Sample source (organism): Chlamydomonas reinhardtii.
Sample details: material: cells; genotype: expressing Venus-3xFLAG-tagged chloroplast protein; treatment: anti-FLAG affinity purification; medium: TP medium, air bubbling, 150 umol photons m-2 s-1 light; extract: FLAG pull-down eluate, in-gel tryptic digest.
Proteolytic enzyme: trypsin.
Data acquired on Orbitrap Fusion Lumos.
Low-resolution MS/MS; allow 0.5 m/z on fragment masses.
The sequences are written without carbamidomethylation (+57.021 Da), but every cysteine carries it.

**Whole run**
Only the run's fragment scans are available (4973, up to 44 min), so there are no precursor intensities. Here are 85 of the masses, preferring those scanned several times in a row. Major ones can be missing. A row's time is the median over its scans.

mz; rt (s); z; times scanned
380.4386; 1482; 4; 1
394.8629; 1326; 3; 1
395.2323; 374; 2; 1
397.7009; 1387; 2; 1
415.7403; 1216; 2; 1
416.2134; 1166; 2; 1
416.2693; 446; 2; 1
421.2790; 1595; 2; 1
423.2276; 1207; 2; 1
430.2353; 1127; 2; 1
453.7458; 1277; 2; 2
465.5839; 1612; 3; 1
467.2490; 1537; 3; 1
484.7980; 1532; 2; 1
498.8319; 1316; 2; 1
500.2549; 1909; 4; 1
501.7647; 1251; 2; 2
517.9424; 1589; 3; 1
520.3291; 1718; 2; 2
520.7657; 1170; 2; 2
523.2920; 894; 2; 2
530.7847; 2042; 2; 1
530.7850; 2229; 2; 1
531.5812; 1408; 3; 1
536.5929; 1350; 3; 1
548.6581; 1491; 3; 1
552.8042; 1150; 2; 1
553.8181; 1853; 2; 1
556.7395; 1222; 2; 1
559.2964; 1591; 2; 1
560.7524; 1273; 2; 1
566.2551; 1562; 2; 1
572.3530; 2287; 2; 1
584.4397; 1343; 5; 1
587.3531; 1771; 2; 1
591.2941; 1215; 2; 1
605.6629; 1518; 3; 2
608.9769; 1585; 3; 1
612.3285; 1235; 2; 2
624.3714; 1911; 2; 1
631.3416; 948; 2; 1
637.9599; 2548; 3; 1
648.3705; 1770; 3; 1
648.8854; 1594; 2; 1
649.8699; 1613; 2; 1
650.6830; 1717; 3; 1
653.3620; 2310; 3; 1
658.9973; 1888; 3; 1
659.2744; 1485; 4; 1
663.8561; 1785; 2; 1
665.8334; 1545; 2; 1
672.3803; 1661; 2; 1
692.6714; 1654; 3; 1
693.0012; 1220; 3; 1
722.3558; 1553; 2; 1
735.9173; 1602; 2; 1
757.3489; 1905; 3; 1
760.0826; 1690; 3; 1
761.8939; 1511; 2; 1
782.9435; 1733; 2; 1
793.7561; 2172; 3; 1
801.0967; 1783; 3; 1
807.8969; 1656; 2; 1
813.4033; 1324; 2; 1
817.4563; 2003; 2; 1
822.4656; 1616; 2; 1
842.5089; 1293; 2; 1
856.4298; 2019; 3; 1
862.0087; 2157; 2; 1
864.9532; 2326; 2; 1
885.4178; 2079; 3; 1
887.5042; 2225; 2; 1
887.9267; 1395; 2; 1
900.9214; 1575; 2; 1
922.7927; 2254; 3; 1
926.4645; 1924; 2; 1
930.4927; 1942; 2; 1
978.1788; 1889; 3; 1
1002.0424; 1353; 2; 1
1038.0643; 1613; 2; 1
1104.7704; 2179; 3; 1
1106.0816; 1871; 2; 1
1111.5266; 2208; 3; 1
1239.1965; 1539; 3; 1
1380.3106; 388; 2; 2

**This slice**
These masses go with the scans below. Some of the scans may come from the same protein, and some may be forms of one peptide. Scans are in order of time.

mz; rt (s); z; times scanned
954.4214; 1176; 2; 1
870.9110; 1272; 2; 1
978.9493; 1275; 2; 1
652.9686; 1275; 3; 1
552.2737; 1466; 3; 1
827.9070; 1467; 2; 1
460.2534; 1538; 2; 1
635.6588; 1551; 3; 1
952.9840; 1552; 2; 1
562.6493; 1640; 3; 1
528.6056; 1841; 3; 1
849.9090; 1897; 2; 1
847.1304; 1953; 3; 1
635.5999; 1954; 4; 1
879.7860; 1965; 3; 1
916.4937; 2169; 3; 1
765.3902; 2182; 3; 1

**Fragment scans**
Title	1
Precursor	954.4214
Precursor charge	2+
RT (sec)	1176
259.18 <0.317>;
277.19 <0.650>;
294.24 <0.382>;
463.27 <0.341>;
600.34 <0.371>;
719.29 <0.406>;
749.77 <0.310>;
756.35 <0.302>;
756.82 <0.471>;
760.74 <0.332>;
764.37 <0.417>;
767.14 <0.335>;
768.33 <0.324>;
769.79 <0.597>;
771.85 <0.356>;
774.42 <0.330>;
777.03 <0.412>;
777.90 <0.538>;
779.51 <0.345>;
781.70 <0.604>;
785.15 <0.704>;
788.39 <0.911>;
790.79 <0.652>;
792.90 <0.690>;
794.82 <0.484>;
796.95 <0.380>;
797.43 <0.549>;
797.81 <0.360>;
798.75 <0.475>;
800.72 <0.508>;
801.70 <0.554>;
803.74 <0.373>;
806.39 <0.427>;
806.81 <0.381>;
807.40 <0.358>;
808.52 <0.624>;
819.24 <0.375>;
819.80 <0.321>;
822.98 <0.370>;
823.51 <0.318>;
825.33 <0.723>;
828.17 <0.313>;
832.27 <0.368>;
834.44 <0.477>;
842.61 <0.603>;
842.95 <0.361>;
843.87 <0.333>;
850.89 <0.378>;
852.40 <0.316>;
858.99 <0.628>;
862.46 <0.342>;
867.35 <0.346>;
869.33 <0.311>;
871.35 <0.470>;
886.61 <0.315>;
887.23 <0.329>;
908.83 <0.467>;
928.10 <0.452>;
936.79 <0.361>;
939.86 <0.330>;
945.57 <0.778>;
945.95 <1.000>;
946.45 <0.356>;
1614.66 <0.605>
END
Sequence: HRSSSGSSSSYGQHGSGSR
Estimated confidence: 0.90
Peak assignments: 463.27 (y5), 600.34 (y6), 785.15 (y8), 764.37 (y16^2), 1614.66 (y17), 294.24 (b2), 945.57 (p-18^2)

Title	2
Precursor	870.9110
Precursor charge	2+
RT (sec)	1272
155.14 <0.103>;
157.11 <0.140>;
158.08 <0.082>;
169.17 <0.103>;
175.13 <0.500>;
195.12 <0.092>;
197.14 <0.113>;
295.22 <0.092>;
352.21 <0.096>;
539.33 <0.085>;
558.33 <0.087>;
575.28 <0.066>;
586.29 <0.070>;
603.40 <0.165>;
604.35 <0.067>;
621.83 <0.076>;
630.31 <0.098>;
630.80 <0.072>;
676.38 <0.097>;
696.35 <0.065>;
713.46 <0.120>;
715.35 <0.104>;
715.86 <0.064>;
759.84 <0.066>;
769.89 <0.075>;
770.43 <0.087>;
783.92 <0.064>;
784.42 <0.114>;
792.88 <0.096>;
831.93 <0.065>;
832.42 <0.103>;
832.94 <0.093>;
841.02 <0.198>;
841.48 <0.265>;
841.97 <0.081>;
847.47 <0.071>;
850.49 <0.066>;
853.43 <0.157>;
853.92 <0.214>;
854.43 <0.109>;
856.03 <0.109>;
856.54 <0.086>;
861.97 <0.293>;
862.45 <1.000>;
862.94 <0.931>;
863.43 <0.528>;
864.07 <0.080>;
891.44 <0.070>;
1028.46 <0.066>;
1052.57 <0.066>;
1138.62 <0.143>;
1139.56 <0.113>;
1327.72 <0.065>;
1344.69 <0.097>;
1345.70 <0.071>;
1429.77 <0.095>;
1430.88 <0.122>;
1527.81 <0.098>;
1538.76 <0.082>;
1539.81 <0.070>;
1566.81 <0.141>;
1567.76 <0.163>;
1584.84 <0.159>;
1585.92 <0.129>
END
Sequence: RGPYESGSGHSSGLGHR
Estimated confidence: 0.99
Peak assignments: 175.13 (y1), 539.33 (y5), 713.46 (y7), 850.49 (y8), 1138.62 (y12), 1430.88 (y14), 1527.81 (y15), 1584.84 (y16), 792.88 (y16^2), 603.40 (b5), 891.44 (b9), 1028.46 (b10), 558.33 (b11^2), 1429.77 (b15), 1566.81 (b16), 157.11 (y1-18), 295.22 (y2-17), 352.21 (y3-17), 696.35 (y7-17), 832.42 (y8-18), 1567.76 (y16-17), 197.14 (b2-17), 586.29 (b5-17), 575.28 (a5), 1344.69 (a14), 1538.76 (a16), 861.97 (p-18^2), 604.35 (b5 M+1), 1139.56 (y12 M+1), 1585.92 (y16 M+1)

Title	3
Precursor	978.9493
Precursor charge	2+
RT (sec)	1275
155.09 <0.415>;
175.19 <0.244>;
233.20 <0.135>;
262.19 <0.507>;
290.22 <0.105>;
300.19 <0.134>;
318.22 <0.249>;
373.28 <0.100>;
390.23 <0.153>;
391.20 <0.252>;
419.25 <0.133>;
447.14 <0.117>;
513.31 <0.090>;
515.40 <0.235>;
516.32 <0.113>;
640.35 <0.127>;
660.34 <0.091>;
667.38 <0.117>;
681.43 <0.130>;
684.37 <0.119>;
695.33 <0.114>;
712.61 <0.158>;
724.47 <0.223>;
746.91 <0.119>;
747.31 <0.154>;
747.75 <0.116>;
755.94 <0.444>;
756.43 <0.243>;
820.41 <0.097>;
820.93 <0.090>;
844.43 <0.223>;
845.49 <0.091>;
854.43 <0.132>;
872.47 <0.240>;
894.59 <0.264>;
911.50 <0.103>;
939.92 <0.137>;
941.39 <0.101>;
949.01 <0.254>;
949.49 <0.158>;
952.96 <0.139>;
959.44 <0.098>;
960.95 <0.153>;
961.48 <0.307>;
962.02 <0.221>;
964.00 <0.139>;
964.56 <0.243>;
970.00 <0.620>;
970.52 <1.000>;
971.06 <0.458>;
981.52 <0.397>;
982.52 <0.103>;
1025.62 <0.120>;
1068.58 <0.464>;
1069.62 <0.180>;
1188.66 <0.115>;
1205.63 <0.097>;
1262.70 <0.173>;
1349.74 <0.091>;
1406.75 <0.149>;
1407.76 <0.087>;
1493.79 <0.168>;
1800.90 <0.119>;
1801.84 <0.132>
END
Sequence: GPYESGSGHSSGLGHRESR
Estimated confidence: 0.99
Peak assignments: 175.19 (y1), 262.19 (y2), 391.20 (y3), 684.37 (y5), 911.50 (y8), 640.35 (y12^2), 712.61 (y14^2), 755.94 (y15^2), 820.41 (y16^2), 155.09 (b2), 318.22 (b3), 447.14 (b4), 872.47 (b9), 959.44 (b10), 373.28 (y3-18), 667.38 (y5-17), 724.47 (y6-17), 894.59 (y8-17), 981.52 (y9-17), 1068.58 (y10-17), 1205.63 (y11-17), 1262.70 (y12-17), 1349.74 (y13-17), 1406.75 (y14-17), 1493.79 (y15-17), 746.91 (y15-18^2), 300.19 (b3-18), 660.34 (b7-18), 941.39 (b10-18), 290.22 (a3), 419.25 (a4), 844.43 (a9), 854.43 (y7 or b9-18), 970.00 (p-18^2), 982.52 (y9-17 M+1), 1069.62 (y10-17 M+1), 1407.76 (y14-17 M+1)

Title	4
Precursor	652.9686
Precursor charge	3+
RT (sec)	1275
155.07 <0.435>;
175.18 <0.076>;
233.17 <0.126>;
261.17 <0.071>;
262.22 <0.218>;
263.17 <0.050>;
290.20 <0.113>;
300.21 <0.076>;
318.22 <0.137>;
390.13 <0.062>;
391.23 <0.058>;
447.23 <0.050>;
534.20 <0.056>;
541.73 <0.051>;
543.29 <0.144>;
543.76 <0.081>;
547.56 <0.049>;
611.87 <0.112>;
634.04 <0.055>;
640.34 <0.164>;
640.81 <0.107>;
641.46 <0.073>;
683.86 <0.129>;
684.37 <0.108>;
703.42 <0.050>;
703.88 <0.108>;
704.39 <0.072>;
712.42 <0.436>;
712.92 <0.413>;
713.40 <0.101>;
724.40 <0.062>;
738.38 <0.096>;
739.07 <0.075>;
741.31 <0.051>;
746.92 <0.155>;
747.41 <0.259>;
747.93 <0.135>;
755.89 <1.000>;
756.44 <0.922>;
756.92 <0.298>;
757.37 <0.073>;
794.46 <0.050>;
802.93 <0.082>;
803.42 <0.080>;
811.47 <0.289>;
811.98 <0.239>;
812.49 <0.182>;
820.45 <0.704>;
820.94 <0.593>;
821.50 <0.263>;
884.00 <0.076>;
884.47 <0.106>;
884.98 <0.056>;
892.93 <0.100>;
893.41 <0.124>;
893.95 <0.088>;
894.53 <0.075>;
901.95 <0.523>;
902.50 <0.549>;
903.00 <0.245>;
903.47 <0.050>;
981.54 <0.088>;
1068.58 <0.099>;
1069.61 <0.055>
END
Same neutral mass as scan 3, at another charge and at about the same time. The peaks in common include scan 3's b4, y1, y2, y5, y12^2, y14^2, y15^2 and y16^2.
Sequence: GPYESGSGHSSGLGHRESR
Estimated confidence: 0.99
Peak assignments: 175.18 (y1), 262.22 (y2), 684.37 (y5), 741.31 (y6), 611.87 (y11^2), 640.34 (y12^2), 683.86 (y13^2), 712.42 (y14^2), 755.89 (y15^2), 820.45 (y16^2), 901.95 (y17^2), 155.07 (b2), 318.22 (b3), 447.23 (b4), 534.20 (b5), 724.40 (y6-17), 981.54 (y9-17), 1068.58 (y10-17), 703.42 (y14-18^2), 746.92 (y15-18^2), 811.47 (y16-18^2), 892.93 (y17-18^2), 300.21 (b3-18), 290.20 (a3), 543.29 (y10^2 or b12-18^2), 1069.61 (y10-17 M+1)

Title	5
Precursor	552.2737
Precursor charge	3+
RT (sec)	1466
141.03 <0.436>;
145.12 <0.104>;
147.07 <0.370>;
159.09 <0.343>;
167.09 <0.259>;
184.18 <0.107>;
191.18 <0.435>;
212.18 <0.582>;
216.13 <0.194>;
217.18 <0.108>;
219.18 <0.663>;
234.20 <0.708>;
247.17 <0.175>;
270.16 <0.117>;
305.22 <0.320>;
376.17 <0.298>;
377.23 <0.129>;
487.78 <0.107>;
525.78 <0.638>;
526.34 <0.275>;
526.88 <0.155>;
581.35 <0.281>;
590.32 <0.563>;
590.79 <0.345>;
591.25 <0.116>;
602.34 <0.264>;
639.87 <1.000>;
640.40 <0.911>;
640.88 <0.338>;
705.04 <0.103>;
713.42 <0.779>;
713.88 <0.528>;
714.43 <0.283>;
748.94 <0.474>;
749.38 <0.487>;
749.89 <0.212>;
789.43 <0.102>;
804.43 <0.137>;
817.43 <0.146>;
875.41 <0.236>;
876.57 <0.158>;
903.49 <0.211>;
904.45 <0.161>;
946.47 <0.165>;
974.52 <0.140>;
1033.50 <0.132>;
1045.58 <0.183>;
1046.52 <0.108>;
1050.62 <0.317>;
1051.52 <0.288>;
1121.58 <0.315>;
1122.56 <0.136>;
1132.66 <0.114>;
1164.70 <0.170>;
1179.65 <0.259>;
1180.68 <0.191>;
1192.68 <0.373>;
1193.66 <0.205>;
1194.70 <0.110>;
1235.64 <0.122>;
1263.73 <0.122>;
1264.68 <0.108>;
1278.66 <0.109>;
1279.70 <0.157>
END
Sequence: GTAFVEYREPEAASK
Estimated confidence: 0.99
Peak assignments: 147.07 (y1), 234.20 (y2), 305.22 (y3), 376.17 (y4), 602.34 (y6), 1050.62 (y9), 525.78 (y9^2), 1179.65 (y10), 590.32 (y10^2), 1278.66 (y11), 639.87 (y11^2), 713.42 (y12^2), 748.94 (y13^2), 159.09 (b2), 1279.70 (b11), 216.13 (y2-18), 1033.50 (y9-17), 581.35 (y10-18^2), 1180.68 (y10 M+1)

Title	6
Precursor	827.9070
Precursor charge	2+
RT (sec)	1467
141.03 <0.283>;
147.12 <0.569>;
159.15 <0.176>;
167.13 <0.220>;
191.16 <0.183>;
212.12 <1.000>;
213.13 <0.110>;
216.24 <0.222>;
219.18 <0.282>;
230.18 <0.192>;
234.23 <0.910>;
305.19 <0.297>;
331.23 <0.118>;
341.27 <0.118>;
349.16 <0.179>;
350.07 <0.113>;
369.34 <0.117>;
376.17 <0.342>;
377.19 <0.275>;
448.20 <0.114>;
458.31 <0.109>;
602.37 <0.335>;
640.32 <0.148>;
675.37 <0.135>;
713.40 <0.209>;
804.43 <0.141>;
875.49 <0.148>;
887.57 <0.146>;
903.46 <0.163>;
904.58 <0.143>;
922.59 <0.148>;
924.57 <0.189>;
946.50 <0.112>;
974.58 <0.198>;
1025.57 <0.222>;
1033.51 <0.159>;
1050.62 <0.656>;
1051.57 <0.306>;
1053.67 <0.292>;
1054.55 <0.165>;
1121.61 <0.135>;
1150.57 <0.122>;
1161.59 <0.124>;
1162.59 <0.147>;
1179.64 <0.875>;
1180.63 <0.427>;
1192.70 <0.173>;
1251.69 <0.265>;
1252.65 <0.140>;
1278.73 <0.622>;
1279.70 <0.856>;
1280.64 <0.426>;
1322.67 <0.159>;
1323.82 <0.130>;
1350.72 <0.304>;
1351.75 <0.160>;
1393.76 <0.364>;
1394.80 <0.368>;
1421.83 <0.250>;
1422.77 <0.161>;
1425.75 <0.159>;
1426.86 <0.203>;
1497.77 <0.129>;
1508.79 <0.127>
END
Same neutral mass as scan 5, in a different charge state and at about the same time. Recurring here: that scan's y1, y2, y3, y4, y6, y9, y10 and y11.
Sequence: GTAFVEYREPEAASK
Estimated confidence: 0.99
Peak assignments: 147.12 (y1), 234.23 (y2), 305.19 (y3), 376.17 (y4), 602.37 (y6), 887.57 (y8), 1050.62 (y9), 1179.64 (y10), 1278.73 (y11), 1425.75 (y12), 159.15 (b2), 230.18 (b3), 924.57 (b8), 1053.67 (b9), 1150.57 (b10), 1279.70 (b11), 1350.72 (b12), 1421.83 (b13), 1508.79 (b14), 216.24 (y2-18), 1161.59 (y10-18), 1162.59 (y10-17), 212.12 (b3-18), 458.31 (b5-18), 1025.57 (a9), 1251.69 (a11), 1322.67 (a12), 713.40 (y7-18 or y12^2), 1051.57 (y9 M+1), 1054.55 (b9 M+1), 1180.63 (y10 M+1), 1280.64 (b11 M+1), 1351.75 (b12 M+1), 1422.77 (b13 M+1)

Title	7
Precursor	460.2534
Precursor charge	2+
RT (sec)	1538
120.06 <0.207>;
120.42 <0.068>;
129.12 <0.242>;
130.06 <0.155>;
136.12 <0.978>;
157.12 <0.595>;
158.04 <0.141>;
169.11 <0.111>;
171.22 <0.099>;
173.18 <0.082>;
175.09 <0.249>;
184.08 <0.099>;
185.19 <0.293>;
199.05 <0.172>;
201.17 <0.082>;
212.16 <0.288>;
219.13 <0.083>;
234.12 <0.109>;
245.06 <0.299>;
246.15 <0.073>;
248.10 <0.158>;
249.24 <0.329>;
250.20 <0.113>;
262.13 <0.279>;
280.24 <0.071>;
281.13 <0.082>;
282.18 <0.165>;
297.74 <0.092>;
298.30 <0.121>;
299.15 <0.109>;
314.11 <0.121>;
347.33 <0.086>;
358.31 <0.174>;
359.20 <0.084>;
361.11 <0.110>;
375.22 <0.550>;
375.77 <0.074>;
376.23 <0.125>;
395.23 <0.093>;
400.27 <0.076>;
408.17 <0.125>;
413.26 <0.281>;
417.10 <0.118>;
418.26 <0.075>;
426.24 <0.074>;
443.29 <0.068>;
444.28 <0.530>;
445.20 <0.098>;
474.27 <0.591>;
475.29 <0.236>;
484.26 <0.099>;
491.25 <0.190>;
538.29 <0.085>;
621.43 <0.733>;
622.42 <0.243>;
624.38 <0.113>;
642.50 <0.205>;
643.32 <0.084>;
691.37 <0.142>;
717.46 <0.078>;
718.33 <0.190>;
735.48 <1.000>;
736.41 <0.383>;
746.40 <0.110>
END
Sequence: SPNFVISR
Estimated confidence: 0.99
Peak assignments: 175.09 (y1), 262.13 (y2), 375.22 (y3), 474.27 (y4), 621.43 (y5), 735.48 (y6), 185.19 (b2), 299.15 (b3), 718.33 (y6-17), 281.13 (b3-18), 282.18 (b3-17), 157.12 (a2), 120.06 (imm. F), 475.29 (y4 M+1), 622.42 (y5 M+1), 736.41 (y6 M+1)

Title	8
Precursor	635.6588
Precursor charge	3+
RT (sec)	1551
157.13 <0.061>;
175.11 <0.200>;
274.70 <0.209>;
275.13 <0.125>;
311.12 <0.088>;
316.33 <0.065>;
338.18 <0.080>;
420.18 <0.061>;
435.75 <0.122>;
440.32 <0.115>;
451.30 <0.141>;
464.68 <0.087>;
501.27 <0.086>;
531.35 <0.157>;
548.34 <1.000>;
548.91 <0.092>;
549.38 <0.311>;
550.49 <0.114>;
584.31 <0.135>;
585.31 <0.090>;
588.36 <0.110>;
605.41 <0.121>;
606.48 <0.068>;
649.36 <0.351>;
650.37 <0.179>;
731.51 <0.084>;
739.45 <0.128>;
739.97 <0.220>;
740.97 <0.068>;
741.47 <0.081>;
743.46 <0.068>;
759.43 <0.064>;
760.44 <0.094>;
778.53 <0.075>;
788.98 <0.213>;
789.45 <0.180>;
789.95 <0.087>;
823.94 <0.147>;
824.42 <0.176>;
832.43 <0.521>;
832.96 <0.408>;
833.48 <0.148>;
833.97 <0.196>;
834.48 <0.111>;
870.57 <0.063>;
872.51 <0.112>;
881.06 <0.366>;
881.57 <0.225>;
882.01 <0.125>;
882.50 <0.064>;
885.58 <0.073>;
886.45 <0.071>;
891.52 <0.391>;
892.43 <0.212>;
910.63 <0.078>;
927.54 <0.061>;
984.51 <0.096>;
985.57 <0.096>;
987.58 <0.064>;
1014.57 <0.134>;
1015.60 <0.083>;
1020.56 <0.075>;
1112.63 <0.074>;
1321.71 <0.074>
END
Sequence: SGPSVRPGFEGGQTPLYR
Estimated confidence: 0.99
Peak assignments: 175.11 (y1), 338.18 (y2), 451.30 (y3), 548.34 (y4), 274.70 (y4^2), 649.36 (y5), 834.48 (y7), 891.52 (y8), 1020.56 (y9), 1321.71 (y12), 739.45 (y13^2), 788.98 (y14^2), 832.43 (y15^2), 881.06 (y16^2), 885.58 (b9), 1014.57 (b10), 157.13 (y1-18), 531.35 (y4-17), 759.43 (y6-18), 760.44 (y6-17), 311.12 (b4-18), 584.31 (b6 or y10^2), 650.37 (y5 M+1), 892.43 (y8 M+1), 1015.60 (b10 M+1)

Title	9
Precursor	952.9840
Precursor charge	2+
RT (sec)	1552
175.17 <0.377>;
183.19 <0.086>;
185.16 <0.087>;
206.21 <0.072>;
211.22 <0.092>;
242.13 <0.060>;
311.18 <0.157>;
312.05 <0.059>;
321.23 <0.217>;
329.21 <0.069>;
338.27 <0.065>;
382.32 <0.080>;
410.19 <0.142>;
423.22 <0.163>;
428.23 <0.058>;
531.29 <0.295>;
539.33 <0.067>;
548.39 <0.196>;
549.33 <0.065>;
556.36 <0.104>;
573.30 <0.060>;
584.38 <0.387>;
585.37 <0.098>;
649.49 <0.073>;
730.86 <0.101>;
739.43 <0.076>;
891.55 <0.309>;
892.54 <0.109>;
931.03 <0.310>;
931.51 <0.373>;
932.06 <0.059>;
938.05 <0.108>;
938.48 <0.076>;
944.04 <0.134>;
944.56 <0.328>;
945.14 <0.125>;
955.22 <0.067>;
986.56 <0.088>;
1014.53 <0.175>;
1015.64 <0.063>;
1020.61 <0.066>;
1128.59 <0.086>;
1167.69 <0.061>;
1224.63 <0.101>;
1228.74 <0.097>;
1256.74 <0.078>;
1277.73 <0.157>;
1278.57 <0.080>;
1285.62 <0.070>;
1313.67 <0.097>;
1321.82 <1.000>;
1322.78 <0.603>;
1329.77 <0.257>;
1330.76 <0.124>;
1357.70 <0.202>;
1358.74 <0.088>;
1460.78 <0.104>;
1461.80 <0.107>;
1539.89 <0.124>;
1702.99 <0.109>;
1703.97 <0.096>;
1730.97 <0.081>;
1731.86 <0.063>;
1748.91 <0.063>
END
Same neutral mass as scan 8, at another charge and at about the same time. Recurring here: scan 8's y1, y2, y4, y5, y8, y9, y12 and y13^2.
Sequence: SGPSVRPGFEGGQTPLYR
Estimated confidence: 0.99
Peak assignments: 175.17 (y1), 338.27 (y2), 548.39 (y4), 649.49 (y5), 891.55 (y8), 1020.61 (y9), 1167.69 (y10), 1224.63 (y11), 1321.82 (y12), 739.43 (y13^2), 242.13 (b3), 329.21 (b4), 428.23 (b5), 584.38 (b6), 1014.53 (b10), 1128.59 (b12), 1256.74 (b13), 1357.70 (b14), 1730.97 (b17), 321.23 (y2-17), 531.29 (y4-17), 1460.78 (y13-17), 311.18 (b4-18), 410.19 (b5-18), 556.36 (a6), 986.56 (a10), 1539.89 (a16), 944.04 (p-18^2), 549.33 (y4 M+1), 585.37 (b6 M+1), 892.54 (y8 M+1), 1015.64 (b10 M+1), 1322.78 (y12 M+1), 1358.74 (b14 M+1), 1461.80 (y13-17 M+1), 1731.86 (b17 M+1)

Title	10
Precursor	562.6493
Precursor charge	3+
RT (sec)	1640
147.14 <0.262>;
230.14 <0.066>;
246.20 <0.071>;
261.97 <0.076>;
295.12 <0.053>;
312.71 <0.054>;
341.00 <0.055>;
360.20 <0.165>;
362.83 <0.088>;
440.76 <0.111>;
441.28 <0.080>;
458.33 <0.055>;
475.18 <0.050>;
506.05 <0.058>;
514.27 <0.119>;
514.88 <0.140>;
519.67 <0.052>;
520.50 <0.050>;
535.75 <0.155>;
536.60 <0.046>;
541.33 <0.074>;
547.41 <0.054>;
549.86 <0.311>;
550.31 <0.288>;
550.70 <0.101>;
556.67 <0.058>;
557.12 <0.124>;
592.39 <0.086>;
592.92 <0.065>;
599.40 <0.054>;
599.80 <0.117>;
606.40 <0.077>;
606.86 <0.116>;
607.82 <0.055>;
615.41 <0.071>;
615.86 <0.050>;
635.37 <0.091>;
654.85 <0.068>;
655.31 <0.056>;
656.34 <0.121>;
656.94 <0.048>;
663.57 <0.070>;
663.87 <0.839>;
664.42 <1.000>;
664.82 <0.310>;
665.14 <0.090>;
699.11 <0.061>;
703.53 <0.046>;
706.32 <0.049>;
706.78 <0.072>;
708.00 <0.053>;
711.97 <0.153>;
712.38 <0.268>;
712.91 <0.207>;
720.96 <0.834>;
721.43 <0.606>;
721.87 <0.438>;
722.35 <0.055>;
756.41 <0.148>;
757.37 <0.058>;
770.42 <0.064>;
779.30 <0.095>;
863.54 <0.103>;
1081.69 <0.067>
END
Sequence: ERRPIVEFAIDNVK
Estimated confidence: 0.99
Peak assignments: 147.14 (y1), 246.20 (y2), 360.20 (y3), 475.18 (y4), 779.30 (y13^2), 440.76 (b7^2), 549.86 (b9^2), 606.40 (b10^2), 663.87 (b11^2), 720.96 (b12^2), 635.37 (b5-17), 711.97 (b12-18^2), 514.27 (b8^2 or b13^3)

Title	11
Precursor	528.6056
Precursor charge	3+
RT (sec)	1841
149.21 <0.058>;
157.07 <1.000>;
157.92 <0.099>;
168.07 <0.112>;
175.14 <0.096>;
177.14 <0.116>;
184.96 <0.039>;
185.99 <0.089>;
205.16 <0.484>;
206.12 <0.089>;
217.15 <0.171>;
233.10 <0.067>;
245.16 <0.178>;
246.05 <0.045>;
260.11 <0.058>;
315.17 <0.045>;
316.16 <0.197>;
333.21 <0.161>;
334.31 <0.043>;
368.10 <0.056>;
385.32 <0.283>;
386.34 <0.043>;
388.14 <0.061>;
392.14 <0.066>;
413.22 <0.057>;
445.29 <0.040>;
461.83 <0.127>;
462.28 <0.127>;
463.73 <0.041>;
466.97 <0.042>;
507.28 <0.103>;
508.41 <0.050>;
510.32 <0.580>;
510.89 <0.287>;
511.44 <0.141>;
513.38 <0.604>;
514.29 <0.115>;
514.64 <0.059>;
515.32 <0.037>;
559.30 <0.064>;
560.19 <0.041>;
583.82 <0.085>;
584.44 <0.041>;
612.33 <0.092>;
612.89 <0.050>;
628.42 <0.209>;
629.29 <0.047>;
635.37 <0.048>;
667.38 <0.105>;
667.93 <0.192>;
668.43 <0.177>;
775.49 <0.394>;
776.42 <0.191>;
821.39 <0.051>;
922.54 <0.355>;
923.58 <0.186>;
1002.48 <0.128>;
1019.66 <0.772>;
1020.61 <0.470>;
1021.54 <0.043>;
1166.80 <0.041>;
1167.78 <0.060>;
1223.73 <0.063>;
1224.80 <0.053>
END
Sequence: TMQGFPFFDKPIR
Estimated confidence: 0.99
Peak assignments: 175.14 (y1), 385.32 (y3), 513.38 (y4), 628.42 (y5), 775.49 (y6), 388.14 (y6^2), 922.54 (y7), 461.83 (y7^2), 1019.66 (y8), 510.32 (y8^2), 1166.80 (y9), 583.82 (y9^2), 1223.73 (y10), 612.33 (y10^2), 233.10 (b2), 157.07 (y1-18), 667.38 (y11-18^2), 205.16 (a2), 333.21 (a3), 386.34 (y3 M+1), 514.29 (y4 M+1), 629.29 (y5 M+1), 776.42 (y6 M+1), 923.58 (y7 M+1), 1020.61 (y8 M+1), 1224.80 (y10 M+1)

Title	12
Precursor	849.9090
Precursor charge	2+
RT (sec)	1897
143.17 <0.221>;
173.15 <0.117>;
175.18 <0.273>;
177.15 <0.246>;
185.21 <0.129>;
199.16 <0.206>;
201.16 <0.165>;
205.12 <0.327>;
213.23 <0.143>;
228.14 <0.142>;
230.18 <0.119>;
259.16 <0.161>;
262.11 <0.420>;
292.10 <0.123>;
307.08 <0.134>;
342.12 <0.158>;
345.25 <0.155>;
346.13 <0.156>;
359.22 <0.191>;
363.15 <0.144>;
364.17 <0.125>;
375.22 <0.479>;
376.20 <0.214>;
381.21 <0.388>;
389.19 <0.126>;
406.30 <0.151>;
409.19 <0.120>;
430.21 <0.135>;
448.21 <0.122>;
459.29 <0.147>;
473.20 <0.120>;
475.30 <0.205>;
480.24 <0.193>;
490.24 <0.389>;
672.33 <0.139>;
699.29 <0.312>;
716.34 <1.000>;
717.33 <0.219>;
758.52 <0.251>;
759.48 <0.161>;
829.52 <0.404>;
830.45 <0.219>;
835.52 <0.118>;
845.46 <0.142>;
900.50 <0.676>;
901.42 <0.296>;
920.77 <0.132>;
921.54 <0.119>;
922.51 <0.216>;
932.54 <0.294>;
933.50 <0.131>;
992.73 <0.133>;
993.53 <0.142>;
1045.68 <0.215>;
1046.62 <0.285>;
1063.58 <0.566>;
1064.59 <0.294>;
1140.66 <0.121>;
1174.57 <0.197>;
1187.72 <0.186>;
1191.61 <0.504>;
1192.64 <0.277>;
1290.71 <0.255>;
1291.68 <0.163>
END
Sequence: GFGFVQYALPEDAER
Estimated confidence: 0.99
Peak assignments: 175.18 (y1), 375.22 (y3), 490.24 (y4), 716.34 (y6), 829.52 (y7), 900.50 (y8), 1063.58 (y9), 1191.61 (y10), 1290.71 (y11), 205.12 (b2), 262.11 (b3), 409.19 (b4), 473.20 (y4-17), 699.29 (y6-17), 1174.57 (y10-17), 177.15 (a2), 381.21 (a4), 480.24 (a5), 717.33 (y6 M+1), 830.45 (y7 M+1), 901.42 (y8 M+1), 1064.59 (y9 M+1), 1291.68 (y11 M+1)

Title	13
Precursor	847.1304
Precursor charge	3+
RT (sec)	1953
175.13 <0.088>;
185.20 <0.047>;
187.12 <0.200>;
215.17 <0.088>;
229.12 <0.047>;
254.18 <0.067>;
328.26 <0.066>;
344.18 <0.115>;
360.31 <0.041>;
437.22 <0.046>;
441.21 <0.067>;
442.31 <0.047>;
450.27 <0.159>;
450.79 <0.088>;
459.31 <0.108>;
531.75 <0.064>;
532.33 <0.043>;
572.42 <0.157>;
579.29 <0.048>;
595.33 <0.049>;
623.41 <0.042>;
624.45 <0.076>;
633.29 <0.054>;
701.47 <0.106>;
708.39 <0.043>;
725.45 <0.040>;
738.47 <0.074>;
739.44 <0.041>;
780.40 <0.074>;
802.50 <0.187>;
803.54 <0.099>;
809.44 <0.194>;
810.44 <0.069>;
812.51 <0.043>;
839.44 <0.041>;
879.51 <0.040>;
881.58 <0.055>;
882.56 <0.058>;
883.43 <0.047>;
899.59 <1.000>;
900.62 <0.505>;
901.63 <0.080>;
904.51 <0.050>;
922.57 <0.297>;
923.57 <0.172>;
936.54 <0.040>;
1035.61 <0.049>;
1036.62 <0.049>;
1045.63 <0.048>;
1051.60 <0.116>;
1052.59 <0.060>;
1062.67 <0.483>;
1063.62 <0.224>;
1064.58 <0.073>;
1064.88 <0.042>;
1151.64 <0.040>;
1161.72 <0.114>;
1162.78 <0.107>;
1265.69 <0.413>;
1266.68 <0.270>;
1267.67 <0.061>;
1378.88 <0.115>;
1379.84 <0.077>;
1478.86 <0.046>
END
Sequence: TLTAVHDAILDDLVYPTEIVGKR
Estimated confidence: 0.99
Peak assignments: 175.13 (y1), 360.31 (y3), 459.31 (y4), 572.42 (y5), 701.47 (y6), 802.50 (y7), 899.59 (y8), 450.27 (y8^2), 1062.67 (y9), 531.75 (y9^2), 1161.72 (y10), 215.17 (b2), 623.41 (b6), 738.47 (b7), 922.57 (b9), 1035.61 (b10), 1265.69 (b12), 633.29 (b12^2), 1378.88 (b13), 881.58 (y8-18), 882.56 (y8-17), 1045.63 (y9-17), 904.51 (b9-18), 624.45 (b12-18^2), 187.12 (a2), 809.44 (b8 or y14^2), 803.54 (y7 M+1), 900.62 (y8 M+1), 923.57 (b9 M+1), 1063.62 (y9 M+1), 1266.68 (b12 M+1), 1379.84 (b13 M+1)

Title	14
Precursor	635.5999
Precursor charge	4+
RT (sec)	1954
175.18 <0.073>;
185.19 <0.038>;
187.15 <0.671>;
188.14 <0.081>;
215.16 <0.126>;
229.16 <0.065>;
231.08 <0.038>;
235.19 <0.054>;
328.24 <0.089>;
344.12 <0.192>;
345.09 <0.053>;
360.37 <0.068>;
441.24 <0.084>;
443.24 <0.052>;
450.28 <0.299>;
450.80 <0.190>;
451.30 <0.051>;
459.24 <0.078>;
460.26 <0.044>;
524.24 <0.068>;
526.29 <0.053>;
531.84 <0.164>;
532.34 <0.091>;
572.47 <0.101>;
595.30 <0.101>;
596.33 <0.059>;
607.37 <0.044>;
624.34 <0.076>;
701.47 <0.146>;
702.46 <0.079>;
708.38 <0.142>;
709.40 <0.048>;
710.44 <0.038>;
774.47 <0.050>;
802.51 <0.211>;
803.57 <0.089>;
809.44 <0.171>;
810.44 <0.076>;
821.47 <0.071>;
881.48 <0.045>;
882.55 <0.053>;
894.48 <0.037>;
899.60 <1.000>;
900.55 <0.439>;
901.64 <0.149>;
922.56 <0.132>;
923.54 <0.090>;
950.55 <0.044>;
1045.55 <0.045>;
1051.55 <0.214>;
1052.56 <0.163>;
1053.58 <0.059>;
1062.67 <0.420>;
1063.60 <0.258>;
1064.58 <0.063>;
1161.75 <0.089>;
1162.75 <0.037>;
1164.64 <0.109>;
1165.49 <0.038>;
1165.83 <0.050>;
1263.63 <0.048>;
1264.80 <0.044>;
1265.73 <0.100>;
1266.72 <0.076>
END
Same neutral mass as scan 13, at another charge and at about the same time. The peaks in common include scan 13's y5, y6, y7, y8, y8^2, y9, y9^2 and y10.
Sequence: TLTAVHDAILDDLVYPTEIVGKR
Estimated confidence: 0.99
Peak assignments: 175.18 (y1), 360.37 (y3), 459.24 (y4), 572.47 (y5), 701.47 (y6), 802.51 (y7), 899.60 (y8), 450.28 (y8^2), 1062.67 (y9), 531.84 (y9^2), 1161.75 (y10), 215.16 (b2), 809.44 (b8), 922.56 (b9), 1265.73 (b12), 882.55 (y8-17), 1045.55 (y9-17), 624.34 (b12-18^2), 187.15 (a2), 702.46 (y6 M+1), 803.57 (y7 M+1), 810.44 (b8 M+1), 900.55 (y8 M+1), 923.54 (b9 M+1), 1063.60 (y9 M+1), 1162.75 (y10 M+1), 1266.72 (b12 M+1)

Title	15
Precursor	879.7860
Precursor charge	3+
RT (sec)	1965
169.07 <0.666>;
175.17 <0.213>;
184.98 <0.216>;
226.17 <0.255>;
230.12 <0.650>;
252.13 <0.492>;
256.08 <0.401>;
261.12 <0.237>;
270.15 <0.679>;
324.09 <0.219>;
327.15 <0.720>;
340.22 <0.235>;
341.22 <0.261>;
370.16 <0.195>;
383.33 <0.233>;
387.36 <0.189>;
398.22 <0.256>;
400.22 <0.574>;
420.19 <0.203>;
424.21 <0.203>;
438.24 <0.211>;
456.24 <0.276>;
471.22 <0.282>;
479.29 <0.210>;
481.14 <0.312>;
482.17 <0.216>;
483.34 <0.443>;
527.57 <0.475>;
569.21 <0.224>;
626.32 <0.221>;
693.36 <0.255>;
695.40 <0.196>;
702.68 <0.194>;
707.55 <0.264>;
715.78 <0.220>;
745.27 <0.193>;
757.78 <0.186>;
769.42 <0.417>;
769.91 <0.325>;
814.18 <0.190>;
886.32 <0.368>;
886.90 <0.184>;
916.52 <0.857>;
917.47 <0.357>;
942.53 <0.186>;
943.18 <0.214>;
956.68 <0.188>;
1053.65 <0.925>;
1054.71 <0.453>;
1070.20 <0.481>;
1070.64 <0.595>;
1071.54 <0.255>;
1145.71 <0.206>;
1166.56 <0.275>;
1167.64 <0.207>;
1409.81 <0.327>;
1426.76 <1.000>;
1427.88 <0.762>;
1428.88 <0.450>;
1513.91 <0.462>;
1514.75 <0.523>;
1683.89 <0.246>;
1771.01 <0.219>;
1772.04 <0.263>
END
Sequence: NDPATPSALSGLSPYLHFGQLAPQR
Estimated confidence: 0.99
Peak assignments: 175.17 (y1), 400.22 (y3), 769.42 (y7), 916.52 (y8), 1053.65 (y9), 527.57 (y9^2), 1166.56 (y10), 1426.76 (y12), 1513.91 (y13), 757.78 (y13^2), 814.18 (y14^2), 1683.89 (y15), 1771.01 (y16), 886.32 (y16^2), 942.53 (y17^2), 1070.20 (y20^2), 230.12 (b2), 327.15 (b3), 398.22 (b4), 695.40 (y6-17), 370.16 (a4), 471.22 (y4 or a5), 917.47 (y8 M+1), 1054.71 (y9 M+1), 1167.64 (y10 M+1), 1427.88 (y12 M+1), 1514.75 (y13 M+1), 1772.04 (y16 M+1)

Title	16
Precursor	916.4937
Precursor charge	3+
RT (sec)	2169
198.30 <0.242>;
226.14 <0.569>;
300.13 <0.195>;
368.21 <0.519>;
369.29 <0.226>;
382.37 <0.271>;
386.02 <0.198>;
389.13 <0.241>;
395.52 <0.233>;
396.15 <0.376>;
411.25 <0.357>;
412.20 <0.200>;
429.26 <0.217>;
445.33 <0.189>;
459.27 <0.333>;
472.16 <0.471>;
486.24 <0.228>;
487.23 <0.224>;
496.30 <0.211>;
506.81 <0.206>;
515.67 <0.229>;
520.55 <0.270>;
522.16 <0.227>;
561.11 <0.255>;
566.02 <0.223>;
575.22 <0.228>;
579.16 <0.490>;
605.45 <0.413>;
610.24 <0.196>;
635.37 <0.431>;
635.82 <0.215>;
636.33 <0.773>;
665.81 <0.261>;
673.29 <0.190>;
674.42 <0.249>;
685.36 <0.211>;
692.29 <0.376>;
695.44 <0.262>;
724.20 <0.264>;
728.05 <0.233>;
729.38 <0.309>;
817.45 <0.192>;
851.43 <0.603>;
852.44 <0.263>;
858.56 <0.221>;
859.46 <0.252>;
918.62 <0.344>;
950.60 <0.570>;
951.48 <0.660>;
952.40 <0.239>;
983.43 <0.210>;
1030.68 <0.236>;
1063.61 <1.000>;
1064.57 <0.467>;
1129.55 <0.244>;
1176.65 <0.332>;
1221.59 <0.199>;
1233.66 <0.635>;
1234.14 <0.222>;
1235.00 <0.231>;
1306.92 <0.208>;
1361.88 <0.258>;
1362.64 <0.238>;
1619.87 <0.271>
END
Sequence: GDPAHTLPQLVSGLGAGLLVTDYSPLR
Estimated confidence: 0.99
Peak assignments: 472.16 (y4), 635.37 (y5), 851.43 (y7), 950.60 (y8), 1063.61 (y9), 1176.65 (y10), 1233.66 (y11), 579.16 (b6), 692.29 (b7), 395.52 (b8^2), 459.27 (b9^2), 515.67 (b10^2), 1129.55 (b11), 368.21 (y3-17), 1221.59 (b25-18^2), 685.36 (b14-17^2 or b14-18^2), 859.46 (y17^2 or y25^3), 852.44 (y7 M+1), 1064.57 (y9 M+1)

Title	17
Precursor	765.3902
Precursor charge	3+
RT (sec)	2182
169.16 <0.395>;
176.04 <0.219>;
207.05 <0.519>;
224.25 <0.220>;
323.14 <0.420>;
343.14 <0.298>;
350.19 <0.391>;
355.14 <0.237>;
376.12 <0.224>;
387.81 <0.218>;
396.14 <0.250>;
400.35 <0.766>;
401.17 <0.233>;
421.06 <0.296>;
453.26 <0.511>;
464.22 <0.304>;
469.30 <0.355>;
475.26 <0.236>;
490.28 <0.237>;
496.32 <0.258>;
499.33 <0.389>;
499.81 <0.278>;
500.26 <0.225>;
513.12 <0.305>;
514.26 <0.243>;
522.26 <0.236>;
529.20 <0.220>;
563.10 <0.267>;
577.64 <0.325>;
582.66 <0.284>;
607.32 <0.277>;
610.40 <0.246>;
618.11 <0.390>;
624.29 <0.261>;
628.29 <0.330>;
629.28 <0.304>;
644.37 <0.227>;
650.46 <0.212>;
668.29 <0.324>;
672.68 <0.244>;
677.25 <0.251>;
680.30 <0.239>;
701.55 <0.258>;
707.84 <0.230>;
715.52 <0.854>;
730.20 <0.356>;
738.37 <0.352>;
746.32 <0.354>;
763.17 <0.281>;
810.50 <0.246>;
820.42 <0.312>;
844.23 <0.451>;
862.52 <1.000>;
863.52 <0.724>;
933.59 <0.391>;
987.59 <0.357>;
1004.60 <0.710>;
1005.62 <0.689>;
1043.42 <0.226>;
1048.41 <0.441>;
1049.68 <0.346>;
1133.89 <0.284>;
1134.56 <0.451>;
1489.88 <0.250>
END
Sequence: GVSFDAVEKDLEAAFSEVGPVK
Estimated confidence: 0.99
Peak assignments: 343.14 (y3), 400.35 (y4), 499.33 (y5), 628.29 (y6), 715.52 (y7), 862.52 (y8), 933.59 (y9), 1004.60 (y10), 1133.89 (y11), 624.29 (y12^2), 1489.88 (y14), 1048.41 (b10), 610.40 (y6-18), 672.68 (b13-18^2 or y13-18^2), 401.17 (y4 M+1)

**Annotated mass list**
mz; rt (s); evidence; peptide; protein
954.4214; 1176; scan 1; HRSSSGSSSSYGQHGSGSR; HRNR of Homo sapiens, a contaminant
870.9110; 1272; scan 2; RGPYESGSGHSSGLGHR; HRNR of Homo sapiens, a contaminant
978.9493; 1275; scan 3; GPYESGSGHSSGLGHRESR; HRNR of Homo sapiens, a contaminant
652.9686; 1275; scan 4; GPYESGSGHSSGLGHRESR; HRNR of Homo sapiens, a contaminant
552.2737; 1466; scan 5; GTAFVEYREPEAASK; RRM domain-containing protein (A0A2K3E2H4)
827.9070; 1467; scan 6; GTAFVEYREPEAASK; RRM domain-containing protein (A0A2K3E2H4)
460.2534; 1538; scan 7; SPNFVISR; RRM domain-containing protein (A0A2K3E2H4)
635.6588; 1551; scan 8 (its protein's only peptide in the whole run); SGPSVRPGFEGGQTPLYR; Large ribosomal subunit protein uL15/eL18 domain-containing protein (A0A2K3CXF2) (rests on one peptide)
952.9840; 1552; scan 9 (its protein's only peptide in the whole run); SGPSVRPGFEGGQTPLYR; Large ribosomal subunit protein uL15/eL18 domain-containing protein (A0A2K3CXF2) (rests on one peptide)
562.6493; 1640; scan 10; ERRPIVEFAIDNVK; RRM domain-containing protein (A0A2K3E2H4)
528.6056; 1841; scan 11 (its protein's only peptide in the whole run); TMQGFPFFDKPIR; RRM domain-containing protein (A0A2K3CZB9) (rests on one peptide)
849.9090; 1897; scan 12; GFGFVQYALPEDAER; RRM domain-containing protein (A0A2K3E2H4)
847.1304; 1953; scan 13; TLTAVHDAILDDLVYPTEIVGKR; 40S ribosomal protein S7 (A8JGI9)
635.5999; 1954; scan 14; TLTAVHDAILDDLVYPTEIVGKR; 40S ribosomal protein S7 (A8JGI9)
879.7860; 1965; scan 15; NDPATPSALSGLSPYLHFGQLAPQR; PHR2
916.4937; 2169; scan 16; GDPAHTLPQLVSGLGAGLLVTDYSPLR; PHR2
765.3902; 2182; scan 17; GVSFDAVEKDLEAAFSEVGPVK; RRM domain-containing protein (A0A2K3E2H4)

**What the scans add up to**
- Scans 1, 2, 3 and 4: 3 peptides of Hornerin (HRNR, Q86YZ3, Homo sapiens), a common contaminant. These scans cover residues 273-291 and 1037-1056 of its 2850 residues.
- Scans 5, 6, 7, 10, 12 and 17: 5 peptides of RRM domain-containing protein (CHLRE_02g104650v5, A0A2K3E2H4). These scans cover residues 20-41, 56-70, 625-639, 732-739 and 827-840 of its 1185 residues.
- Scans 15 and 16: 2 peptides of Deoxyribodipyrimidine photo-lyase (PHR2, Q9XHE2). These scans cover residues 144-170 and 299-323 of its 612 residues.